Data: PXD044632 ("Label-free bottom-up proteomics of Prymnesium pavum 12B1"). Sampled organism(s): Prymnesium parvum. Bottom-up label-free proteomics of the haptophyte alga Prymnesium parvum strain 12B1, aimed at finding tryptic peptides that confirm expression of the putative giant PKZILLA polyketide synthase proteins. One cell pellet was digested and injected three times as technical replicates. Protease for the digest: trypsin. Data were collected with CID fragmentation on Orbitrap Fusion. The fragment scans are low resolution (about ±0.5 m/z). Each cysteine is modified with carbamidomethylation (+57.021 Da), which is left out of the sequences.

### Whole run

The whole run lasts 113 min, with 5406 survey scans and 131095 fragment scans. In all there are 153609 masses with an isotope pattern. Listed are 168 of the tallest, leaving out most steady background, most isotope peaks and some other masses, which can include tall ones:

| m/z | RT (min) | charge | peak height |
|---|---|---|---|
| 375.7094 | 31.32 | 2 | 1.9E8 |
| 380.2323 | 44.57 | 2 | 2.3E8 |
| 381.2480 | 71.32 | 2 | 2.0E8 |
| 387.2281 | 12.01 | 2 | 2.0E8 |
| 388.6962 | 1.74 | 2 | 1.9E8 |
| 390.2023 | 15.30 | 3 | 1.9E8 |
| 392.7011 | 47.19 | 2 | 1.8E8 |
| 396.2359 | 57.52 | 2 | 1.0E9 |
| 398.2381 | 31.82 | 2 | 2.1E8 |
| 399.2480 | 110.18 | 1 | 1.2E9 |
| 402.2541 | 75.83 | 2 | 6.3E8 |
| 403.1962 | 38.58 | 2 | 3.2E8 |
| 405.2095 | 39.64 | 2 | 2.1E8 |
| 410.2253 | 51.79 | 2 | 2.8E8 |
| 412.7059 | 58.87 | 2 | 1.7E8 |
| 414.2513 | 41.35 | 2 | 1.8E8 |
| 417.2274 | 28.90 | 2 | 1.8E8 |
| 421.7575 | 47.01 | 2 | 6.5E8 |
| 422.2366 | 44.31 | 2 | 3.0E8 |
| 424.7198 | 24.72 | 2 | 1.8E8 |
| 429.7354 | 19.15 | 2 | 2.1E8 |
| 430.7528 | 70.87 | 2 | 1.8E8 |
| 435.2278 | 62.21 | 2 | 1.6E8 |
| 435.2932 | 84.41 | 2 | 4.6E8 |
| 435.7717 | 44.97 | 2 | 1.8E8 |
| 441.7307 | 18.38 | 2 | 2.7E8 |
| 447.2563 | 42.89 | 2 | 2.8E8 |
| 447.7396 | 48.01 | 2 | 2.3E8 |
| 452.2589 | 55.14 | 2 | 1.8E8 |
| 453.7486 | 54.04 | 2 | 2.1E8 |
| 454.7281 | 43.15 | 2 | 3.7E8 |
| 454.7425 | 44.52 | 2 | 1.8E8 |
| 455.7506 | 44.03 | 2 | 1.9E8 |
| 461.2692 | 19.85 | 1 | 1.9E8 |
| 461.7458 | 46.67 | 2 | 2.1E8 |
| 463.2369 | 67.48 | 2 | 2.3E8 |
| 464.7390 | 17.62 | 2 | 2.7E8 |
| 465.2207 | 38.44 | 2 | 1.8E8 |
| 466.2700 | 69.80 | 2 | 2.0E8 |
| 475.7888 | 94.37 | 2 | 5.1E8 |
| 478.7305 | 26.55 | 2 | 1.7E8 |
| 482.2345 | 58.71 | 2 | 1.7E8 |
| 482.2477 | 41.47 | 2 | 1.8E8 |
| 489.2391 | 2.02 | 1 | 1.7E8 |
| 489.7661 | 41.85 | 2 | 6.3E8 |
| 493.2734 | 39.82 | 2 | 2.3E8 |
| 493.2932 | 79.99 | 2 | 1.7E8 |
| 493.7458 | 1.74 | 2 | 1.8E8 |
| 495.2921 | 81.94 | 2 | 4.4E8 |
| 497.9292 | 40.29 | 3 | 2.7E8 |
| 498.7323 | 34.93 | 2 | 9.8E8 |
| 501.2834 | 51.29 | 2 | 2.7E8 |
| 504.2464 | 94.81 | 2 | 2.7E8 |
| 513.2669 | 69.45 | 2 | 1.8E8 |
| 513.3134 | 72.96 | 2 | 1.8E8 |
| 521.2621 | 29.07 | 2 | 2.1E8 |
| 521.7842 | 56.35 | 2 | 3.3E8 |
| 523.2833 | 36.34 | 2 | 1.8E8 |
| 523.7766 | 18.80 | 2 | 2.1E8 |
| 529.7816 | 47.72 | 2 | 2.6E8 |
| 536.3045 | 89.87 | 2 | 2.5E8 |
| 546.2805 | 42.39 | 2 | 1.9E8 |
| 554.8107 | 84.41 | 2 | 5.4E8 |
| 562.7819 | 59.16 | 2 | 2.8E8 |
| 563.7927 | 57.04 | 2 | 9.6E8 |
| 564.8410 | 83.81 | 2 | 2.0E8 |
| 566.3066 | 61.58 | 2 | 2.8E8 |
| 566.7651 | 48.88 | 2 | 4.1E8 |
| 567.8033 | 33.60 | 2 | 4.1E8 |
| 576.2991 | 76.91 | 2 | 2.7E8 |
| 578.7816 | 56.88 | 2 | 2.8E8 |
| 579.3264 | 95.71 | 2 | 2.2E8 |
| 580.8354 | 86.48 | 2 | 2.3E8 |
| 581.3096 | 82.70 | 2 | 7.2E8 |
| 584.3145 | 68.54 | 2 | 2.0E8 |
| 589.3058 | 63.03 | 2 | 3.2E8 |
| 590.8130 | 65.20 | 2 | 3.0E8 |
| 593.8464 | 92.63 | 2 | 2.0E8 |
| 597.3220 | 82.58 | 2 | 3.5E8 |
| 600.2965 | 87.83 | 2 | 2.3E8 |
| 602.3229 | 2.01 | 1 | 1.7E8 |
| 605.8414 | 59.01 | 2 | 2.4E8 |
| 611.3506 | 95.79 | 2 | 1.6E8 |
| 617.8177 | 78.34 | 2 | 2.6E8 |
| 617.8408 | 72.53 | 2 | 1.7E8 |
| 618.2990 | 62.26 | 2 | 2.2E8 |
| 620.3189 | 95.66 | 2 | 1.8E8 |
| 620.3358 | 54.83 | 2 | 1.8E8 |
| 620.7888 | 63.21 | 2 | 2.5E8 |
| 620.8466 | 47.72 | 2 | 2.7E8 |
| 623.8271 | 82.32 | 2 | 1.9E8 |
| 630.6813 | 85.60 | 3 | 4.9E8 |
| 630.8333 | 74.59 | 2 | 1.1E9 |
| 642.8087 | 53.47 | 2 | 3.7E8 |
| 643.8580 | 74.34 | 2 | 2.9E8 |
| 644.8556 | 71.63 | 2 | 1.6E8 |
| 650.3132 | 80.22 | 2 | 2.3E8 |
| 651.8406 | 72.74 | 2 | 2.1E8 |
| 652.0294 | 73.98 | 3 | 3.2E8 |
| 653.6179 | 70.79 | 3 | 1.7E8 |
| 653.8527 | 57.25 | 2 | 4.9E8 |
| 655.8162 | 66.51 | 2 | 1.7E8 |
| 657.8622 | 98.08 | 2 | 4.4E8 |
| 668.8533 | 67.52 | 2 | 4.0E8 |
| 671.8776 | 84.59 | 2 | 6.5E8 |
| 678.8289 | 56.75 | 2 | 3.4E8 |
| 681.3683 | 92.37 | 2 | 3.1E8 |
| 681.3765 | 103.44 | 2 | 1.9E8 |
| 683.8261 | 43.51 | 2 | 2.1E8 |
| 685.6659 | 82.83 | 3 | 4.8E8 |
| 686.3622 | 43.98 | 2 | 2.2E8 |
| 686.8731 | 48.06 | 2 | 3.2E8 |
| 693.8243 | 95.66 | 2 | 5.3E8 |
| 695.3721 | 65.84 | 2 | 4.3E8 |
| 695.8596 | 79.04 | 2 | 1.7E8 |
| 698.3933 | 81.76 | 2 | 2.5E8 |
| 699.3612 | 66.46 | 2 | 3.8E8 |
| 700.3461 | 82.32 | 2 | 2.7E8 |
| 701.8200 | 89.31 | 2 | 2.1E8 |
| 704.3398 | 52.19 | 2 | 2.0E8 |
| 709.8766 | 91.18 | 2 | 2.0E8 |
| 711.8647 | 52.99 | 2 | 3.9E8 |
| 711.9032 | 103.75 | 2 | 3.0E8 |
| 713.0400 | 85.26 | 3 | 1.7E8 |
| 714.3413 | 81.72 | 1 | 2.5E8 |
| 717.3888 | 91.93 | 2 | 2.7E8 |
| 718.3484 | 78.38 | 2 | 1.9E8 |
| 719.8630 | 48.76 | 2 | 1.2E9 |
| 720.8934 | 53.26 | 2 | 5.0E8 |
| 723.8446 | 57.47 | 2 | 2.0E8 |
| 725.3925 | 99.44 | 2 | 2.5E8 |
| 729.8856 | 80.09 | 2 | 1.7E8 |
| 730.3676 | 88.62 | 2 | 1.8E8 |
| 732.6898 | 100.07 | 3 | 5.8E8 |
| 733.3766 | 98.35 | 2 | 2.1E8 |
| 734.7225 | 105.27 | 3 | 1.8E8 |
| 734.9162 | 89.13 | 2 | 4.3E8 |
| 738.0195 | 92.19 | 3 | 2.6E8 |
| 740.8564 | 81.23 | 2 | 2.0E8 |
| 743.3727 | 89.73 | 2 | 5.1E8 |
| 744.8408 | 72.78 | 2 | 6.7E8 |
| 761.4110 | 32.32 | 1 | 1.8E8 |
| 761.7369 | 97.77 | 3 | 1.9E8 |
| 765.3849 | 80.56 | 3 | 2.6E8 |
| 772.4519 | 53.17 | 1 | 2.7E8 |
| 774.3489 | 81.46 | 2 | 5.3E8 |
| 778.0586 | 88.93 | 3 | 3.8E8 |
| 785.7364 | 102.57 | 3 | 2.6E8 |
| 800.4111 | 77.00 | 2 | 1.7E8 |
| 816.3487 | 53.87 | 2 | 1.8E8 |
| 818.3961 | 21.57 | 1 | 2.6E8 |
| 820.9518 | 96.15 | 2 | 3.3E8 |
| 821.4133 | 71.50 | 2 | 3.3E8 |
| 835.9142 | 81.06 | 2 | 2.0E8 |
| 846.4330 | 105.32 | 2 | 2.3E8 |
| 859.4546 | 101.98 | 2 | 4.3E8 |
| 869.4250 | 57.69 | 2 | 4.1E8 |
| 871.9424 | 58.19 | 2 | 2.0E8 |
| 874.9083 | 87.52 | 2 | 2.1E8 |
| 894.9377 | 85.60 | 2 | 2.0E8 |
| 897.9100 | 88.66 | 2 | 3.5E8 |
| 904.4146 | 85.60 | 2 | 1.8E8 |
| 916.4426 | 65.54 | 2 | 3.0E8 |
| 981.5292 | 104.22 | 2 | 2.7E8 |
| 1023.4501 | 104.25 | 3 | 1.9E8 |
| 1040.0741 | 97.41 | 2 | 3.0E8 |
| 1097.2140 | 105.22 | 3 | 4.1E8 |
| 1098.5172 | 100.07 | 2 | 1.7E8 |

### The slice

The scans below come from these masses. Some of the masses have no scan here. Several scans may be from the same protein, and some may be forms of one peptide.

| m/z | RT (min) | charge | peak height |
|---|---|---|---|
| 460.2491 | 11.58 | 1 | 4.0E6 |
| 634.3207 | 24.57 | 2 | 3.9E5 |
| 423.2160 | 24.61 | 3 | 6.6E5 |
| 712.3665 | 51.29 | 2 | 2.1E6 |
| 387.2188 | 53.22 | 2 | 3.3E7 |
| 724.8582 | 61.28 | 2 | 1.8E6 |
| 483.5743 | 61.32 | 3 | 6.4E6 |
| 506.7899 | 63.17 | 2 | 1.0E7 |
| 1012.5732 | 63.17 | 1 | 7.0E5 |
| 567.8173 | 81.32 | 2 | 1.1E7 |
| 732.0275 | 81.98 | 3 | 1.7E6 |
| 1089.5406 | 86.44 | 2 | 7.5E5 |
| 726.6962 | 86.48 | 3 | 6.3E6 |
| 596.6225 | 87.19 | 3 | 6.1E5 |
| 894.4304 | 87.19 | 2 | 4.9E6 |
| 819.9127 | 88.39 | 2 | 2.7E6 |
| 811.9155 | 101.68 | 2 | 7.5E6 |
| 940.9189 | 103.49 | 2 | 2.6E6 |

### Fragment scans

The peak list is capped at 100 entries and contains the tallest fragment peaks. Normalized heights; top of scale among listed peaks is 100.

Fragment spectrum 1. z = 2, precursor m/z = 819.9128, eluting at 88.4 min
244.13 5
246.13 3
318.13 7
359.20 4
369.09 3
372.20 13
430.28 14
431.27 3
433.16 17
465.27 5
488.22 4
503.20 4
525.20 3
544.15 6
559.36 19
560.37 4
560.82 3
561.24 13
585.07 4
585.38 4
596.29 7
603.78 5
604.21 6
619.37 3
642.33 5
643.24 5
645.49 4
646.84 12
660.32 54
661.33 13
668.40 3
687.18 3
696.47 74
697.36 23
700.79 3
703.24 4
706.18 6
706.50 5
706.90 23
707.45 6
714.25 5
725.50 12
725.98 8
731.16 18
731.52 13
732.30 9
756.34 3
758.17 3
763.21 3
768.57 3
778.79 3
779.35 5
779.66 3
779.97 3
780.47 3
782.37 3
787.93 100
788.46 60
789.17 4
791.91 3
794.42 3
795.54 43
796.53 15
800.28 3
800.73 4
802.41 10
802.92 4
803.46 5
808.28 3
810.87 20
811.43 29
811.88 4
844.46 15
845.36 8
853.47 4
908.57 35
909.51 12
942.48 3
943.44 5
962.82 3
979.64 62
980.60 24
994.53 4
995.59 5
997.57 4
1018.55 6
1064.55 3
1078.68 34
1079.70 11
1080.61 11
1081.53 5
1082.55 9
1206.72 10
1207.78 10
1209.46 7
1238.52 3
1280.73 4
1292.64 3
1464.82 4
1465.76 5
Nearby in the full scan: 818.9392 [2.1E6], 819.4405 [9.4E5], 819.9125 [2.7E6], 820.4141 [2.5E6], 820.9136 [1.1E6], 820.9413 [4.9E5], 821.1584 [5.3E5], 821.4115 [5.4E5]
Candidate peptides:
#1 (+42.01)-M(+15.99)NEQVALVHEALAR: 99%
Identified fragments: [(696.47, "y6"), (979.64, "y9"), (660.32, "b5"), (795.54, "y7"), (908.57, "y8"), (1078.68, "y10"), (980.60, "y9 13C"), (697.36, "y6 13C"), (810.87, "p-H2O^2+"), (559.36, "y5"), (433.16, "b3"), (796.53, "y7 13C"), (844.46, "b7"), (430.28, "y4"), (561.24, "b4"), (661.33, "b5 13C"), (731.52, "b6"), (725.50, "y13^2+"), (909.51, "y8 13C"), (1079.70, "y10 13C"), (1206.72, "y11"), (845.36, "b7 13C"), (544.15, "b4-NH3"), (643.24, "b5-NH3"), (714.25, "b6-NH3"), (642.33, "b5-H2O"), (943.44, "b8"), (1280.73, "b11"), (560.37, "y5 13C"), (359.20, "y3"), (1464.82, "b13"), (668.40, "y12^2+"), (431.27, "y4 13C"), (246.13, "y2")]

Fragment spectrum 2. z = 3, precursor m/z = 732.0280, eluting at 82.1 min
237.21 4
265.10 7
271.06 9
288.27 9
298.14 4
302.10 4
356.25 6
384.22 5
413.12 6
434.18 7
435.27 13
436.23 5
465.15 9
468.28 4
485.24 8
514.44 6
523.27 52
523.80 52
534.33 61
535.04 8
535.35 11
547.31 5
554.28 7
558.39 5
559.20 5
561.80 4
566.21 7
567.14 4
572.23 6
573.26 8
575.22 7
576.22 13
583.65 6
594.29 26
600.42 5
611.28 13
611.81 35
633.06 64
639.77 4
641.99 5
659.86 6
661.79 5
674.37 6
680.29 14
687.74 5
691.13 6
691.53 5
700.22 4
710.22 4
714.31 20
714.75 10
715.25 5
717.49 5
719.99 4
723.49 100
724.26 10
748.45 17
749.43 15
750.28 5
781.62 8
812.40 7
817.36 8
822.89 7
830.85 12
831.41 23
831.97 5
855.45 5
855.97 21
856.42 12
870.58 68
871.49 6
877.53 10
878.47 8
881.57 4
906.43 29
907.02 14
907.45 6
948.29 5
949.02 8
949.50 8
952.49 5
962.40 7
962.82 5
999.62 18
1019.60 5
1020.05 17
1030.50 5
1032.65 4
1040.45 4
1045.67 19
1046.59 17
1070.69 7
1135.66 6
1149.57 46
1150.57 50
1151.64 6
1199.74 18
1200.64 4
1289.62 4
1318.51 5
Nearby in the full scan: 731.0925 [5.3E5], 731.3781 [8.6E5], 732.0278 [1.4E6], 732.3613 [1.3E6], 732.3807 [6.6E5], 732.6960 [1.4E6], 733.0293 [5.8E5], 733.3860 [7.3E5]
Candidate peptides:
#1 GVNLTSPHEDVPAEDVVM(+15.99)LR: 99%
Identified fragments: [(534.33, "y4"), (523.27, "y9^2+"), (1149.57, "b11"), (906.43, "y16^2+"), (1045.67, "y9"), (748.45, "y6"), (680.29, "y18^3+"), (435.27, "y3"), (830.85, "b16^2+"), (877.53, "y7"), (288.27, "y2"), (781.62, "b15^2+"), (485.24, "b5"), (554.28, "b6-H2O"), (572.23, "b6"), (384.22, "b4"), (436.23, "y3 13C"), (1019.60, "y18^2+"), (855.45, "y15^2+")]

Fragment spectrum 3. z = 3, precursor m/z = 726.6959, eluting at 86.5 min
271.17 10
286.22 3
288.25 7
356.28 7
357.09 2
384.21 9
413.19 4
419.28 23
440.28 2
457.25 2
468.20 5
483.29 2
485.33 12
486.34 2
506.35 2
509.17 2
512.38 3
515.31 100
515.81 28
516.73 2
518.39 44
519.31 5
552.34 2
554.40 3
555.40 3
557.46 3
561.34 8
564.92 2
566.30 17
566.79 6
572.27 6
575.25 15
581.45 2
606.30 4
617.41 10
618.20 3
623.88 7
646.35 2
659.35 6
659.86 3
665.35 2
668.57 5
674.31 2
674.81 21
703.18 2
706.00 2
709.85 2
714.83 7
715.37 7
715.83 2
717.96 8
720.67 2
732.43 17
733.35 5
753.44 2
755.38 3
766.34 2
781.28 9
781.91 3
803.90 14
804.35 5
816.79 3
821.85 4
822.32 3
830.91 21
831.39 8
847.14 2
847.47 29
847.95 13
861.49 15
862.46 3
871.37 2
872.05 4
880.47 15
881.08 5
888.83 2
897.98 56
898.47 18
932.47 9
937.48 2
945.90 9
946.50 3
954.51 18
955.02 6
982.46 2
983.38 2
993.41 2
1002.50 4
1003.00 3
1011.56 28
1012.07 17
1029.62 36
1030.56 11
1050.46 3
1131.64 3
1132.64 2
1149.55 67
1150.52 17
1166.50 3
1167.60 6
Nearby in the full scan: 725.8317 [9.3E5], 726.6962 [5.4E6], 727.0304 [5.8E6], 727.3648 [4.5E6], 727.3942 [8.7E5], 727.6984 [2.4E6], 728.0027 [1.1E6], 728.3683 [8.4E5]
Against scan 2, this peptide measures about 16.00 Da lighter. Shared peaks include scan 2's b4, b5, b6, b11, b15^2+, b16^2+ and y2. Moved by the same mass: that scan's y3 to 419.28, y4 to 518.39, y6 to 732.43, y7 to 861.49, y9 to 1029.62.
Candidate peptides:
#1 GVNLTSPHEDVPAEDVVMLR: 99%
Identified fragments: [(515.31, "y9^2+"), (1149.55, "b11"), (897.98, "y16^2+"), (518.39, "y4"), (1029.62, "y9"), (847.47, "y15^2+"), (1011.56, "y18^2+ or y9-H2O"), (419.28, "y3"), (674.81, "y18^3+"), (830.91, "b16^2+"), (954.51, "y17^2+"), (732.43, "y6"), (1150.52, "b11 13C"), (566.30, "b11-H2O^2+"), (880.47, "b17^2+"), (861.49, "y7"), (575.25, "b11^2+"), (803.90, "y14^2+"), (485.33, "b5"), (1030.56, "y9 13C"), (617.41, "y5"), (271.17, "b3"), (384.21, "b4"), (932.47, "y8"), (781.28, "b15^2+"), (623.88, "b12^2+"), (288.25, "y2"), (572.27, "b6"), (659.35, "b13^2+"), (733.35, "y6 13C"), (519.31, "y4 13C"), (862.46, "y7 13C"), (755.38, "y13^2+"), (1050.46, "b10"), (564.92, "y10^2+"), (486.34, "b5 13C")]

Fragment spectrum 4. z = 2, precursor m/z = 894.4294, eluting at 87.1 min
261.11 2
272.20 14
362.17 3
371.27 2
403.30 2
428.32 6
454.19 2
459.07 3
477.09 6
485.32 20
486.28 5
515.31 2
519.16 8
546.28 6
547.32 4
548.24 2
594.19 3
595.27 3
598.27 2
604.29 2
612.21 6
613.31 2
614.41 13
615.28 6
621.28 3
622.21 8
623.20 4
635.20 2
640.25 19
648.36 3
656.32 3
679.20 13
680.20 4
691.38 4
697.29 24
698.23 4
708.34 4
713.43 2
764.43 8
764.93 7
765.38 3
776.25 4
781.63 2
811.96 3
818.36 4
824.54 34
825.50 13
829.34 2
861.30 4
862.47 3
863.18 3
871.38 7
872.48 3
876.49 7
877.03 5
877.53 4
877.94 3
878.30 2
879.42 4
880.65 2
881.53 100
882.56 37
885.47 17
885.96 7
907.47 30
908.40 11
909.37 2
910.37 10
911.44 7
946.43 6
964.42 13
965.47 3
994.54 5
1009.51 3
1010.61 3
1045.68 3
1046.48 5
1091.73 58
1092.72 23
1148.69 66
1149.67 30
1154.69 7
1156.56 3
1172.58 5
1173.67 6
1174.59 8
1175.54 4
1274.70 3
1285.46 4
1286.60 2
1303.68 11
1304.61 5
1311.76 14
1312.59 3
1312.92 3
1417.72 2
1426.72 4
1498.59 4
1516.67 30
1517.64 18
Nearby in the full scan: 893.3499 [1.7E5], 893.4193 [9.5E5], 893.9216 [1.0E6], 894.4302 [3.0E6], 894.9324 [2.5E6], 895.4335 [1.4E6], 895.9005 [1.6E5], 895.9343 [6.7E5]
Candidate peptides:
#1 METDYGPIGPIEGGVPR: 99%
Identified fragments: [(881.53, "y9"), (1148.69, "y12"), (1091.73, "y11"), (882.56, "y9 13C"), (824.54, "y8"), (1516.67, "b15"), (907.47, "b8"), (1149.67, "y12 13C"), (697.29, "b6"), (1092.72, "y11 13C"), (485.32, "y5"), (640.25, "b5"), (1517.64, "b15 13C"), (885.47, "p-H2O^2+"), (272.20, "y2"), (1311.76, "y13"), (964.42, "b9"), (825.50, "y8 13C"), (614.41, "y6"), (679.20, "b6-H2O"), (1303.68, "b12"), (908.40, "b8 13C"), (1174.59, "b11"), (622.21, "b5-H2O"), (764.43, "y15^2+"), (946.43, "b9-H2O"), (615.28, "y6 13C"), (428.32, "y4"), (612.21, "a5"), (1304.61, "b12 13C"), (994.54, "y10"), (486.28, "y5 13C"), (698.23, "b6 13C"), (879.42, "a8"), (1426.72, "y14"), (680.20, "b6-H2O 13C"), (776.25, "b7-H2O"), (1175.54, "b11 13C"), (623.20, "b5-H2O 13C"), (965.47, "b9 13C"), (362.17, "b3"), (1156.56, "b11-H2O"), (1312.59, "y13 13C"), (371.27, "y3"), (1417.72, "b14"), (261.11, "b2")]

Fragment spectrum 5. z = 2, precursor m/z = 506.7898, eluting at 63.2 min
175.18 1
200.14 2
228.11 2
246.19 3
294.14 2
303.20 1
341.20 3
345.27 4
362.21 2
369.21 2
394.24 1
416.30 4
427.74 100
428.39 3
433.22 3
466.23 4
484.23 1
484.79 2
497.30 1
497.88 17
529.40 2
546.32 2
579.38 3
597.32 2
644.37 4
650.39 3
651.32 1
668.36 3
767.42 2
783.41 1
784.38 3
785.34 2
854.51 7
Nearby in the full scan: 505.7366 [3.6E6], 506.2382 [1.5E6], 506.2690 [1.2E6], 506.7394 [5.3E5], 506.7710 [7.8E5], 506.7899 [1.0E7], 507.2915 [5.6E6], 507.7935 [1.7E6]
Candidate peptides:
#1 GTPIDIAVAR: 99%
Identified fragments: [(427.74, "y8^2+"), (497.88, "p-H2O^2+"), (854.51, "y8"), (644.37, "y6"), (345.27, "y3"), (416.30, "y4"), (466.23, "b5-H2O"), (650.39, "b7-H2O"), (668.36, "b7"), (579.38, "b6-H2O"), (341.20, "a4"), (246.19, "y2"), (529.40, "y5"), (369.21, "b4"), (597.32, "b6"), (767.42, "b8"), (484.23, "b5"), (175.18, "y1"), (651.32, "b7-H2O 13C")]

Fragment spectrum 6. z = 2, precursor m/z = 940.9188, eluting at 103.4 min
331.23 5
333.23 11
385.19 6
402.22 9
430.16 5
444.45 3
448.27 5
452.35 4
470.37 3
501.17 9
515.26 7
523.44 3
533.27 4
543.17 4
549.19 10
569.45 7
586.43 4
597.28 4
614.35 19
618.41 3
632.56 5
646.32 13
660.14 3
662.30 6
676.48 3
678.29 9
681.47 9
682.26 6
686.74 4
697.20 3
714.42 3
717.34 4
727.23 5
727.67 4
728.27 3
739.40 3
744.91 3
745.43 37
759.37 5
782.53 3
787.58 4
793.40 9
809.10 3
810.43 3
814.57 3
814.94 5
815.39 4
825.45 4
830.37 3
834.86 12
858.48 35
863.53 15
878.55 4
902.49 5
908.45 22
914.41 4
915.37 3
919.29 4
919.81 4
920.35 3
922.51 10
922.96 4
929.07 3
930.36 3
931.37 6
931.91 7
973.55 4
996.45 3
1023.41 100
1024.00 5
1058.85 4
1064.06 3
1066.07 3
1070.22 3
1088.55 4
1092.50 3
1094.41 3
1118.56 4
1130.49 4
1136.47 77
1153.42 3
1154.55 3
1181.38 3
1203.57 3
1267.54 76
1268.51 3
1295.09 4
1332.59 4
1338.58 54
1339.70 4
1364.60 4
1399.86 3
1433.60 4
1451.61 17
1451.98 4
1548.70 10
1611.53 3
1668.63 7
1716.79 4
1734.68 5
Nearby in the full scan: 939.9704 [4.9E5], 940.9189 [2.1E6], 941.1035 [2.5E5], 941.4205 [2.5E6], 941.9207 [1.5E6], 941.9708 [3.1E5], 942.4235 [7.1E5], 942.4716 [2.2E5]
Candidate peptides:
#1 VLGCLAMIDDDETDWK: 99%
Identified fragments: [(1023.41, "y8"), (1136.47, "y9"), (1267.54, "y10"), (1338.58, "y11"), (745.43, "b7"), (858.48, "b8"), (908.45, "y7"), (614.35, "b6"), (1451.61, "y12"), (834.86, "y14^2+"), (333.23, "y2"), (549.19, "y4"), (1548.70, "b14"), (793.40, "y6"), (402.22, "a4"), (678.29, "y5"), (1668.63, "y14"), (515.26, "a5"), (448.27, "y3"), (1734.68, "b15"), (1088.55, "b10"), (1332.59, "b12"), (1118.56, "y9-H2O"), (1716.79, "b15-H2O"), (1339.70, "y11 13C"), (586.43, "a6"), (973.55, "b9"), (1203.57, "b11"), (1268.51, "y10 13C")]

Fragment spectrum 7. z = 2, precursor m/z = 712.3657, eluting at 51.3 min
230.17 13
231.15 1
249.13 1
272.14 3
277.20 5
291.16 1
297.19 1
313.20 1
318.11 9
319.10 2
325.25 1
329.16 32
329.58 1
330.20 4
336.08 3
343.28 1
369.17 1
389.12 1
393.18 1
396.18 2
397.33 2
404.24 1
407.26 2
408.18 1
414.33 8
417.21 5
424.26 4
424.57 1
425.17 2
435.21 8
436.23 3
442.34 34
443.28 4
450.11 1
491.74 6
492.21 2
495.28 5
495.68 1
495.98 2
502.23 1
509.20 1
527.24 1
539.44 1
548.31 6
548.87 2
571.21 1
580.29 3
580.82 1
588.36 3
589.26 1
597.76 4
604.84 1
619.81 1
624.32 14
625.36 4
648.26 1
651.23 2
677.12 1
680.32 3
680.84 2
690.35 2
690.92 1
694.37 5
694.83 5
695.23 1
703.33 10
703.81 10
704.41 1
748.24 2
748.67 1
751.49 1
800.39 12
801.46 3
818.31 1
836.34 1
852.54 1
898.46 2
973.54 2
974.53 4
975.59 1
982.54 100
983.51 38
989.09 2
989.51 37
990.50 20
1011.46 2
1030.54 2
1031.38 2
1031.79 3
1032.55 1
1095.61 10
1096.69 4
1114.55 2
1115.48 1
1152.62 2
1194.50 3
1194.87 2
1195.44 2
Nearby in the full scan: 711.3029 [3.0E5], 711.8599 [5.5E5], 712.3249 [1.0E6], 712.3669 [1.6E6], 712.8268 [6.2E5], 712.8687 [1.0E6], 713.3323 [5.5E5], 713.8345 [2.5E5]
Candidate peptides:
#1 TQVLPGGM(+15.99)PPSAPR: 99%
Identified fragments: [(982.54, "y10"), (983.51, "y10 13C"), (442.34, "b4"), (329.16, "b3"), (624.32, "y6"), (230.17, "b2"), (800.39, "b8"), (703.33, "p-H2O^2+"), (1095.61, "y11"), (414.33, "a4"), (491.74, "y10^2+"), (548.31, "y11^2+"), (424.26, "b4-H2O"), (1096.69, "y11 13C"), (625.36, "y6 13C"), (272.14, "y2"), (801.46, "b8 13C")]

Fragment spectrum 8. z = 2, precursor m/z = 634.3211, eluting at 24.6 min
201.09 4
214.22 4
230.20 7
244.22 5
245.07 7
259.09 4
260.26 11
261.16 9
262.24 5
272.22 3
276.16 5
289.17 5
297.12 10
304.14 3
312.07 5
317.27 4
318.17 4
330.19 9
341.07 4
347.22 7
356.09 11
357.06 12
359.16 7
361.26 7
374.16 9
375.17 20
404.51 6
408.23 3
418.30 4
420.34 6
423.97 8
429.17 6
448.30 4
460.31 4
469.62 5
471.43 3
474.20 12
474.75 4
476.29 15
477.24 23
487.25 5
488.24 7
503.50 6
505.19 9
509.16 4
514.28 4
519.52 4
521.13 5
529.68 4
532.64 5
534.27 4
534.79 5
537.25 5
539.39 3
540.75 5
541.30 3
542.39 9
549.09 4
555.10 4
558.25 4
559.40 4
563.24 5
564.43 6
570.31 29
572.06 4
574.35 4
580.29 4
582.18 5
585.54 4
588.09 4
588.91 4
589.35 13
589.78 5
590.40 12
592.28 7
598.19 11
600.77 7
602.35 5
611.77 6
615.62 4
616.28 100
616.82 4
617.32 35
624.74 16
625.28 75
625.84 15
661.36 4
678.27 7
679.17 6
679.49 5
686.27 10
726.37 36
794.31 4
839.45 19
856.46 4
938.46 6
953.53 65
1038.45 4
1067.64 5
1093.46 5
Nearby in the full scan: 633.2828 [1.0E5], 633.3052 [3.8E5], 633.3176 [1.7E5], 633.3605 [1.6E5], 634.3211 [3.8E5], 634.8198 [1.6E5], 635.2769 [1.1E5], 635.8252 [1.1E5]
Candidate peptides:
#1 TVEVLHDGQGGR: 99%
Identified fragments: [(625.28, "p-H2O^2+"), (726.37, "y7"), (839.45, "y8"), (589.35, "y6"), (474.20, "y5"), (542.39, "b5"), (330.19, "b3"), (938.46, "y9"), (289.17, "y3"), (1067.64, "y10"), (661.36, "b6-H2O"), (201.09, "b2"), (272.22, "y3-NH3")]

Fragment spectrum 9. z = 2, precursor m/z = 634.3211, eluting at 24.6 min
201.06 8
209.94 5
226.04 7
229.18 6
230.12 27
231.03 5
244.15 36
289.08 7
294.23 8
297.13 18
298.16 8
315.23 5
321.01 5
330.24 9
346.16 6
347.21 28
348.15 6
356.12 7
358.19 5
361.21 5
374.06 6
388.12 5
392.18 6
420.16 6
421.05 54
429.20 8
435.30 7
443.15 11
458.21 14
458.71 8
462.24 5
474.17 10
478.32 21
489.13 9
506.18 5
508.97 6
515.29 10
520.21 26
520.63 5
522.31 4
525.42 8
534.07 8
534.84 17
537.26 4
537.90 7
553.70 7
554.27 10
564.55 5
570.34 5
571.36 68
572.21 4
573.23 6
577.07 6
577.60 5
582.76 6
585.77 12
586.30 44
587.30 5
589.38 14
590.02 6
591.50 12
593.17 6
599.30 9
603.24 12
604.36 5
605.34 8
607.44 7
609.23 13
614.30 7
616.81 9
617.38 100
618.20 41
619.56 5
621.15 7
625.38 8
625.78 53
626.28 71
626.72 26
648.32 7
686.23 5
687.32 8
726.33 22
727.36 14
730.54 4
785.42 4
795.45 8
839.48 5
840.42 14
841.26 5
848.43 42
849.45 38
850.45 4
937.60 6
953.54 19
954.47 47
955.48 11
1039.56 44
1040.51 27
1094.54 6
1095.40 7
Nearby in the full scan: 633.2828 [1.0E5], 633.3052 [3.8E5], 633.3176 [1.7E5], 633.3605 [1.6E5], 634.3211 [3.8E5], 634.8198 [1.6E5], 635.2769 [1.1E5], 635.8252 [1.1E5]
The same precursor as scan 8 and at about the same time. The peaks in common include scan 8's b2, b3, y3, y5, y6, y7 and y8.
Candidate peptides:
#1 TVEVLHDGQGGR: 90%
Identified fragments: [(626.28, "p-NH3^2+"), (625.78, "p-H2O^2+"), (726.33, "y7"), (589.38, "y6"), (474.17, "y5"), (330.24, "b3"), (429.20, "b4"), (201.06, "b2"), (289.08, "y3"), (839.48, "y8")]

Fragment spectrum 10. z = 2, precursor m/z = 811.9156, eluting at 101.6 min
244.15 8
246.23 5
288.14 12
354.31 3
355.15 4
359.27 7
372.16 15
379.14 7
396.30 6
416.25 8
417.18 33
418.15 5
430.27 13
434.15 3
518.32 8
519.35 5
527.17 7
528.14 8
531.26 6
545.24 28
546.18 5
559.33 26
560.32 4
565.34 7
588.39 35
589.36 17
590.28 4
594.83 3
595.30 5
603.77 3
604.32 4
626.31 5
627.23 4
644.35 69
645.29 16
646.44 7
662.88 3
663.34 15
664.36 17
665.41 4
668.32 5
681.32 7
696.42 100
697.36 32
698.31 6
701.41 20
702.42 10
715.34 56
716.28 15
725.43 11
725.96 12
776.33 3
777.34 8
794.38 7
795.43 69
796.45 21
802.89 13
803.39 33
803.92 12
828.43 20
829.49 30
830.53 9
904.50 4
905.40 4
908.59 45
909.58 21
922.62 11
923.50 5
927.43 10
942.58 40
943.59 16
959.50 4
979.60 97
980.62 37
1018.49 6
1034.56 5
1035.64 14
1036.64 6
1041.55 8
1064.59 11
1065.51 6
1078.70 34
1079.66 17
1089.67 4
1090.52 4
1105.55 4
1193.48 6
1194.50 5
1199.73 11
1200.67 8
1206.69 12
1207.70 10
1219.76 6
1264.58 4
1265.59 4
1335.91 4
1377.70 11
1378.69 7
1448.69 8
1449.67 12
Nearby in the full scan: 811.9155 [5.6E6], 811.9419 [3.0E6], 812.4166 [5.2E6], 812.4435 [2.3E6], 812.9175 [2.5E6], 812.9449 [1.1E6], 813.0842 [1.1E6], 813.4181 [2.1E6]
Compared with scan 1, this peptide measures about 15.99 Da lighter. Recurring here: that scan's y4, y5, y6, y7, y8, y9, y10 and y11. Shifted by that mass: that scan's b3 to 417.18, b4 to 545.24, b5 to 644.35, b6 to 715.34, b7 to 828.43.
Candidate peptides:
#1 (+42.01)-MNEQVALVHEALAR: 99%
Identified fragments: [(696.42, "y6"), (979.60, "y9"), (644.35, "b5"), (795.43, "y7"), (715.34, "b6"), (908.59, "y8"), (980.62, "y9 13C"), (1078.70, "y10"), (417.18, "b3"), (803.39, "p-H2O^2+"), (697.36, "y6 13C"), (545.24, "b4"), (559.33, "y5"), (909.58, "y8 13C"), (796.45, "y7 13C"), (828.43, "b7"), (1079.66, "y10 13C"), (645.29, "b5 13C"), (716.28, "b6 13C"), (430.27, "y4"), (1206.69, "y11"), (1449.67, "y13"), (288.14, "b2"), (1377.70, "b12"), (1064.59, "b9"), (1207.70, "y11 13C"), (927.43, "b8"), (1448.69, "b13"), (528.14, "b4-NH3"), (359.27, "y3"), (1378.69, "b12 13C"), (527.17, "b4-H2O"), (1193.48, "b10"), (1065.51, "b9 13C"), (626.31, "b5-H2O"), (546.18, "b4 13C"), (1194.50, "b10 13C"), (418.15, "b3 13C"), (246.23, "y2"), (1335.91, "y12"), (1264.58, "b11"), (1265.59, "b11 13C"), (560.32, "y5 13C")]

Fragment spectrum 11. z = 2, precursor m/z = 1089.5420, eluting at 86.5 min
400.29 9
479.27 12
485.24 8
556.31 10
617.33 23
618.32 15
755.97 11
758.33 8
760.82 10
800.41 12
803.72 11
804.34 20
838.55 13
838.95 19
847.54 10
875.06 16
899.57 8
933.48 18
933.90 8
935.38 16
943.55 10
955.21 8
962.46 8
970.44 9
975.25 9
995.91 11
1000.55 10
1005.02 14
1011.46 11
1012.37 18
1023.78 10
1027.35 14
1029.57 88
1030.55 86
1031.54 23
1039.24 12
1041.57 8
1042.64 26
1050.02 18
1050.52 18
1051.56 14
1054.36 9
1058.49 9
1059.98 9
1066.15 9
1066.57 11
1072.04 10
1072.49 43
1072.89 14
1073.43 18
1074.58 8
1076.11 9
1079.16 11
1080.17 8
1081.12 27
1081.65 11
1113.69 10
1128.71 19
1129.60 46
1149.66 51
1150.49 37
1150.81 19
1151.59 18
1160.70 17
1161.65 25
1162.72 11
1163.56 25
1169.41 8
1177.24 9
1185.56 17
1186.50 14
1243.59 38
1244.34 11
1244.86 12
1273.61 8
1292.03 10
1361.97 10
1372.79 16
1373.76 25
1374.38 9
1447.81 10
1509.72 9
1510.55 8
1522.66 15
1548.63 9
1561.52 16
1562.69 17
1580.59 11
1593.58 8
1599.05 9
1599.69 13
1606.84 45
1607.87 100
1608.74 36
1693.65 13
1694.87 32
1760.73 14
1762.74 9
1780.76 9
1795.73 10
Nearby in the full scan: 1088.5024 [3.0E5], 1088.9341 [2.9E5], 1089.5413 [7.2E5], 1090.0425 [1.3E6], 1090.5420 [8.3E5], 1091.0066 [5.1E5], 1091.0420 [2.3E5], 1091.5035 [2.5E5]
Same neutral mass as scan 3, in a different charge state and at about the same time. Recurring here: that scan's b5, b10, b11, y5, y9 and y15^2+.
Candidate peptides:
#1 GVNLTSPHEDVPAEDVVMLR: 90%
Identified fragments: [(1029.57, "y9"), (1149.66, "b11"), (1606.84, "y14"), (1243.59, "y11"), (1150.49, "b11 13C"), (617.33, "y5"), (1128.71, "y10"), (1050.52, "b10"), (935.38, "b9"), (1372.79, "y12"), (1051.56, "b10 13C"), (847.54, "y15^2+"), (1509.72, "y13"), (1510.55, "y13 13C"), (485.24, "b5")]

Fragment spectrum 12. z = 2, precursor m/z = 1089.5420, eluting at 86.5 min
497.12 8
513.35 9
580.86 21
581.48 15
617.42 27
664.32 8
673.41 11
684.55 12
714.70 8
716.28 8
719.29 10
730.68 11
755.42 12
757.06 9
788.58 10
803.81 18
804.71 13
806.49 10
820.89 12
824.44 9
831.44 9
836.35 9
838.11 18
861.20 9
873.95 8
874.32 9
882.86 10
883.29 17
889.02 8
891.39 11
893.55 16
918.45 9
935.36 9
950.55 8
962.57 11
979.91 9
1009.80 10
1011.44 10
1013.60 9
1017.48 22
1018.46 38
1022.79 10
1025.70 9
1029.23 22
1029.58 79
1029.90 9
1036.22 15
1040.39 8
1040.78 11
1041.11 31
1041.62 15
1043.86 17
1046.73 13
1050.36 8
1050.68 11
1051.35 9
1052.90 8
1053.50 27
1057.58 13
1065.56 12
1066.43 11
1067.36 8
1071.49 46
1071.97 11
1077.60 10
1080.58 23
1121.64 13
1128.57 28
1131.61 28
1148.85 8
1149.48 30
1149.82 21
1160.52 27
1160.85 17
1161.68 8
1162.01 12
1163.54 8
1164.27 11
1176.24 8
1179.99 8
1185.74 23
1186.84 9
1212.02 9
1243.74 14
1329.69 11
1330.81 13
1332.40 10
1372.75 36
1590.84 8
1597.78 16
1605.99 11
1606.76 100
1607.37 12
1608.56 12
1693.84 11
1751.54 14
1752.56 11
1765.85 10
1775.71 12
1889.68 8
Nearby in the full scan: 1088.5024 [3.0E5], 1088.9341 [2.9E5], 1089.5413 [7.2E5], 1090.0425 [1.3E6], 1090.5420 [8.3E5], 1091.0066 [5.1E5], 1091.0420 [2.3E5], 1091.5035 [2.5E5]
The same precursor as scan 11 and at about the same time. The peaks in common include that scan's b10, b11, y5, y9, y10, y11, y12 and y14.
Candidate peptides:
#1 GVNLTSPHEDVPAEDVVMLR: 99%
Identified fragments: [(1606.76, "y14"), (1029.58, "y9"), (1372.75, "y12"), (1149.48, "b11"), (1128.57, "y10"), (1131.61, "b11-H2O"), (617.42, "y5"), (1080.58, "p-H2O^2+"), (1243.74, "y11"), (755.42, "y13^2+"), (1693.84, "y15"), (1050.68, "b10"), (1011.44, "y9-H2O or y18^2+"), (806.49, "b8"), (935.36, "b9"), (918.45, "b9-NH3"), (889.02, "y16-H2O^2+")]

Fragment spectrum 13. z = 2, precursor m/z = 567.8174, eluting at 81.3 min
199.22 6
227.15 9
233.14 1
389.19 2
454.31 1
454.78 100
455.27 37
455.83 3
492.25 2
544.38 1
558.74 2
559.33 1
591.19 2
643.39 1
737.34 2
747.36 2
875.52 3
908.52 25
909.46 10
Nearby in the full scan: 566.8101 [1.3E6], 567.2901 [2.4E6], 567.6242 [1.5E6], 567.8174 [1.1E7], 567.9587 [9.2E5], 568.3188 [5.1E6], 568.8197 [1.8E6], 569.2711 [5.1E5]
Candidate peptides:
#1 LLPGYVSVMR: 90%
Identified fragments: [(454.78, "y8^2+"), (908.52, "y8"), (909.46, "y8 13C"), (227.15, "b2"), (199.22, "a2"), (737.34, "y6-NH3"), (492.25, "y4"), (544.38, "b5"), (643.39, "b6")]

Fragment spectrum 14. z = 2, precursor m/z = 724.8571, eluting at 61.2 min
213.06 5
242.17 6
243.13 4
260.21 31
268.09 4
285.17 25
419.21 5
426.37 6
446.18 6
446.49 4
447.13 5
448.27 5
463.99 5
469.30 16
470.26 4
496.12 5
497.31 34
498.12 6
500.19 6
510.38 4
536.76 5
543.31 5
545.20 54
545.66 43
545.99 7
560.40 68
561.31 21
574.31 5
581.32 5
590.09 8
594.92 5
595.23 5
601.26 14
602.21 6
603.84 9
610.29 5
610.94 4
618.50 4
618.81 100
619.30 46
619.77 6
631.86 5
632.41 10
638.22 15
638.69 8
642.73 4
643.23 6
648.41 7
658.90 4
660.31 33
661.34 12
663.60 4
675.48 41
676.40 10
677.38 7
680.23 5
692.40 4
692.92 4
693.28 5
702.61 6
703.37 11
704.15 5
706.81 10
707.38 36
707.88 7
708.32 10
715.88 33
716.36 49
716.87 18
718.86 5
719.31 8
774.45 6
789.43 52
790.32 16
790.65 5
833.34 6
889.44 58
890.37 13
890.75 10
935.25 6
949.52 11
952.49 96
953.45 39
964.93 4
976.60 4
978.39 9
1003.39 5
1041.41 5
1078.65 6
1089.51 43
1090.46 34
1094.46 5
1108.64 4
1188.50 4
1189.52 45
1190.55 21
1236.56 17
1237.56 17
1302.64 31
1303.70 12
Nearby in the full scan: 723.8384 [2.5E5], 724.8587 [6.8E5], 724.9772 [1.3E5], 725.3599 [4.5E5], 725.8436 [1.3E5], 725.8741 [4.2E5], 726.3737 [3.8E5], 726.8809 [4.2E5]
Candidate peptides:
#1 VLFHYNDNGELK: 99%
Identified fragments: [(618.81, "y10^2+"), (952.49, "y8"), (560.40, "y5"), (889.44, "b7"), (545.20, "y9^2+"), (789.43, "y7"), (716.36, "p-H2O^2+"), (1189.52, "b10"), (1089.51, "y9"), (675.48, "y6 or y11^2+"), (953.45, "y8 13C"), (497.31, "b4"), (1090.46, "y9 13C"), (660.31, "b5"), (1302.64, "b11"), (260.21, "y2"), (561.31, "y5 13C"), (1190.55, "b10 13C"), (1236.56, "y10"), (790.32, "y7 13C"), (469.30, "a4"), (890.37, "b7 13C"), (661.34, "b5 13C"), (1303.70, "b11 13C"), (632.41, "a5"), (498.12, "b4 13C"), (242.17, "y2-H2O"), (774.45, "b6"), (446.18, "y4"), (543.31, "y5-NH3"), (1003.39, "b8")]

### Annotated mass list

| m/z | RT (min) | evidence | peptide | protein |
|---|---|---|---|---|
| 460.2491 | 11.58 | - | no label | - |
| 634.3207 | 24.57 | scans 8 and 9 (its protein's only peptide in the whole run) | TVEVLHDGQGGR | Mannosyltransferase (A0AB34J8G0) (rests on one peptide) |
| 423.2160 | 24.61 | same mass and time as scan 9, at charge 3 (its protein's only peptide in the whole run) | TVEVLHDGQGGR | Mannosyltransferase (A0AB34J8G0) (rests on one peptide) |
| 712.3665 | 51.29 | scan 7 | TQVLPGGM(+15.99)PPSAPR | inorganic diphosphatase (A0AB34JWA3) |
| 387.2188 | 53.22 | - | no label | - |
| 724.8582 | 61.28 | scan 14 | VLFHYNDNGELK | inorganic diphosphatase (A0AB34JWA3) |
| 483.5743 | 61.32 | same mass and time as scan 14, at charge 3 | VLFHYNDNGELK | inorganic diphosphatase (A0AB34JWA3) |
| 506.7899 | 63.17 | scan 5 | GTPIDIAVAR | inorganic diphosphatase (A0AB34JWA3) |
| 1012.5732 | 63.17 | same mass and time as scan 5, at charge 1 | GTPIDIAVAR | inorganic diphosphatase (A0AB34JWA3) |
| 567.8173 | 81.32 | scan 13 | LLPGYVSVMR | inorganic diphosphatase (A0AB34JWA3) |
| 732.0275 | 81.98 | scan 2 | GVNLTSPHEDVPAEDVVM(+15.99)LR | inorganic diphosphatase (A0AB34JWA3) |
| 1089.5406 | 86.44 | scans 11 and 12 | GVNLTSPHEDVPAEDVVMLR | inorganic diphosphatase (A0AB34JWA3) |
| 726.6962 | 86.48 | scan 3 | GVNLTSPHEDVPAEDVVMLR | inorganic diphosphatase (A0AB34JWA3) |
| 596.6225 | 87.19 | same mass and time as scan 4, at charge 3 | METDYGPIGPIEGGVPR | inorganic diphosphatase (A0AB34JWA3) |
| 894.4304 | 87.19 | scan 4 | METDYGPIGPIEGGVPR | inorganic diphosphatase (A0AB34JWA3) |
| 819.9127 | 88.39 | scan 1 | (+42.01)-M(+15.99)NEQVALVHEALAR | inorganic diphosphatase (A0AB34JWA3) |
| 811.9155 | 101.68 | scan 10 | (+42.01)-MNEQVALVHEALAR | inorganic diphosphatase (A0AB34JWA3) |
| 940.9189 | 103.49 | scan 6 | VLGCLAMIDDDETDWK | inorganic diphosphatase (A0AB34JWA3) |

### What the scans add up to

- Scans 1, 2, 3, 4, 5, 6, 7, 10, 11, 12, 13 and 14: 8 peptides of inorganic diphosphatase (AB1Y20_020116, A0AB34JWA3). These scans cover residues 1-14, 22-31, 42-55, 80-96, 128-147, 258-269, 378-393 and 416-425 of its 476 residues.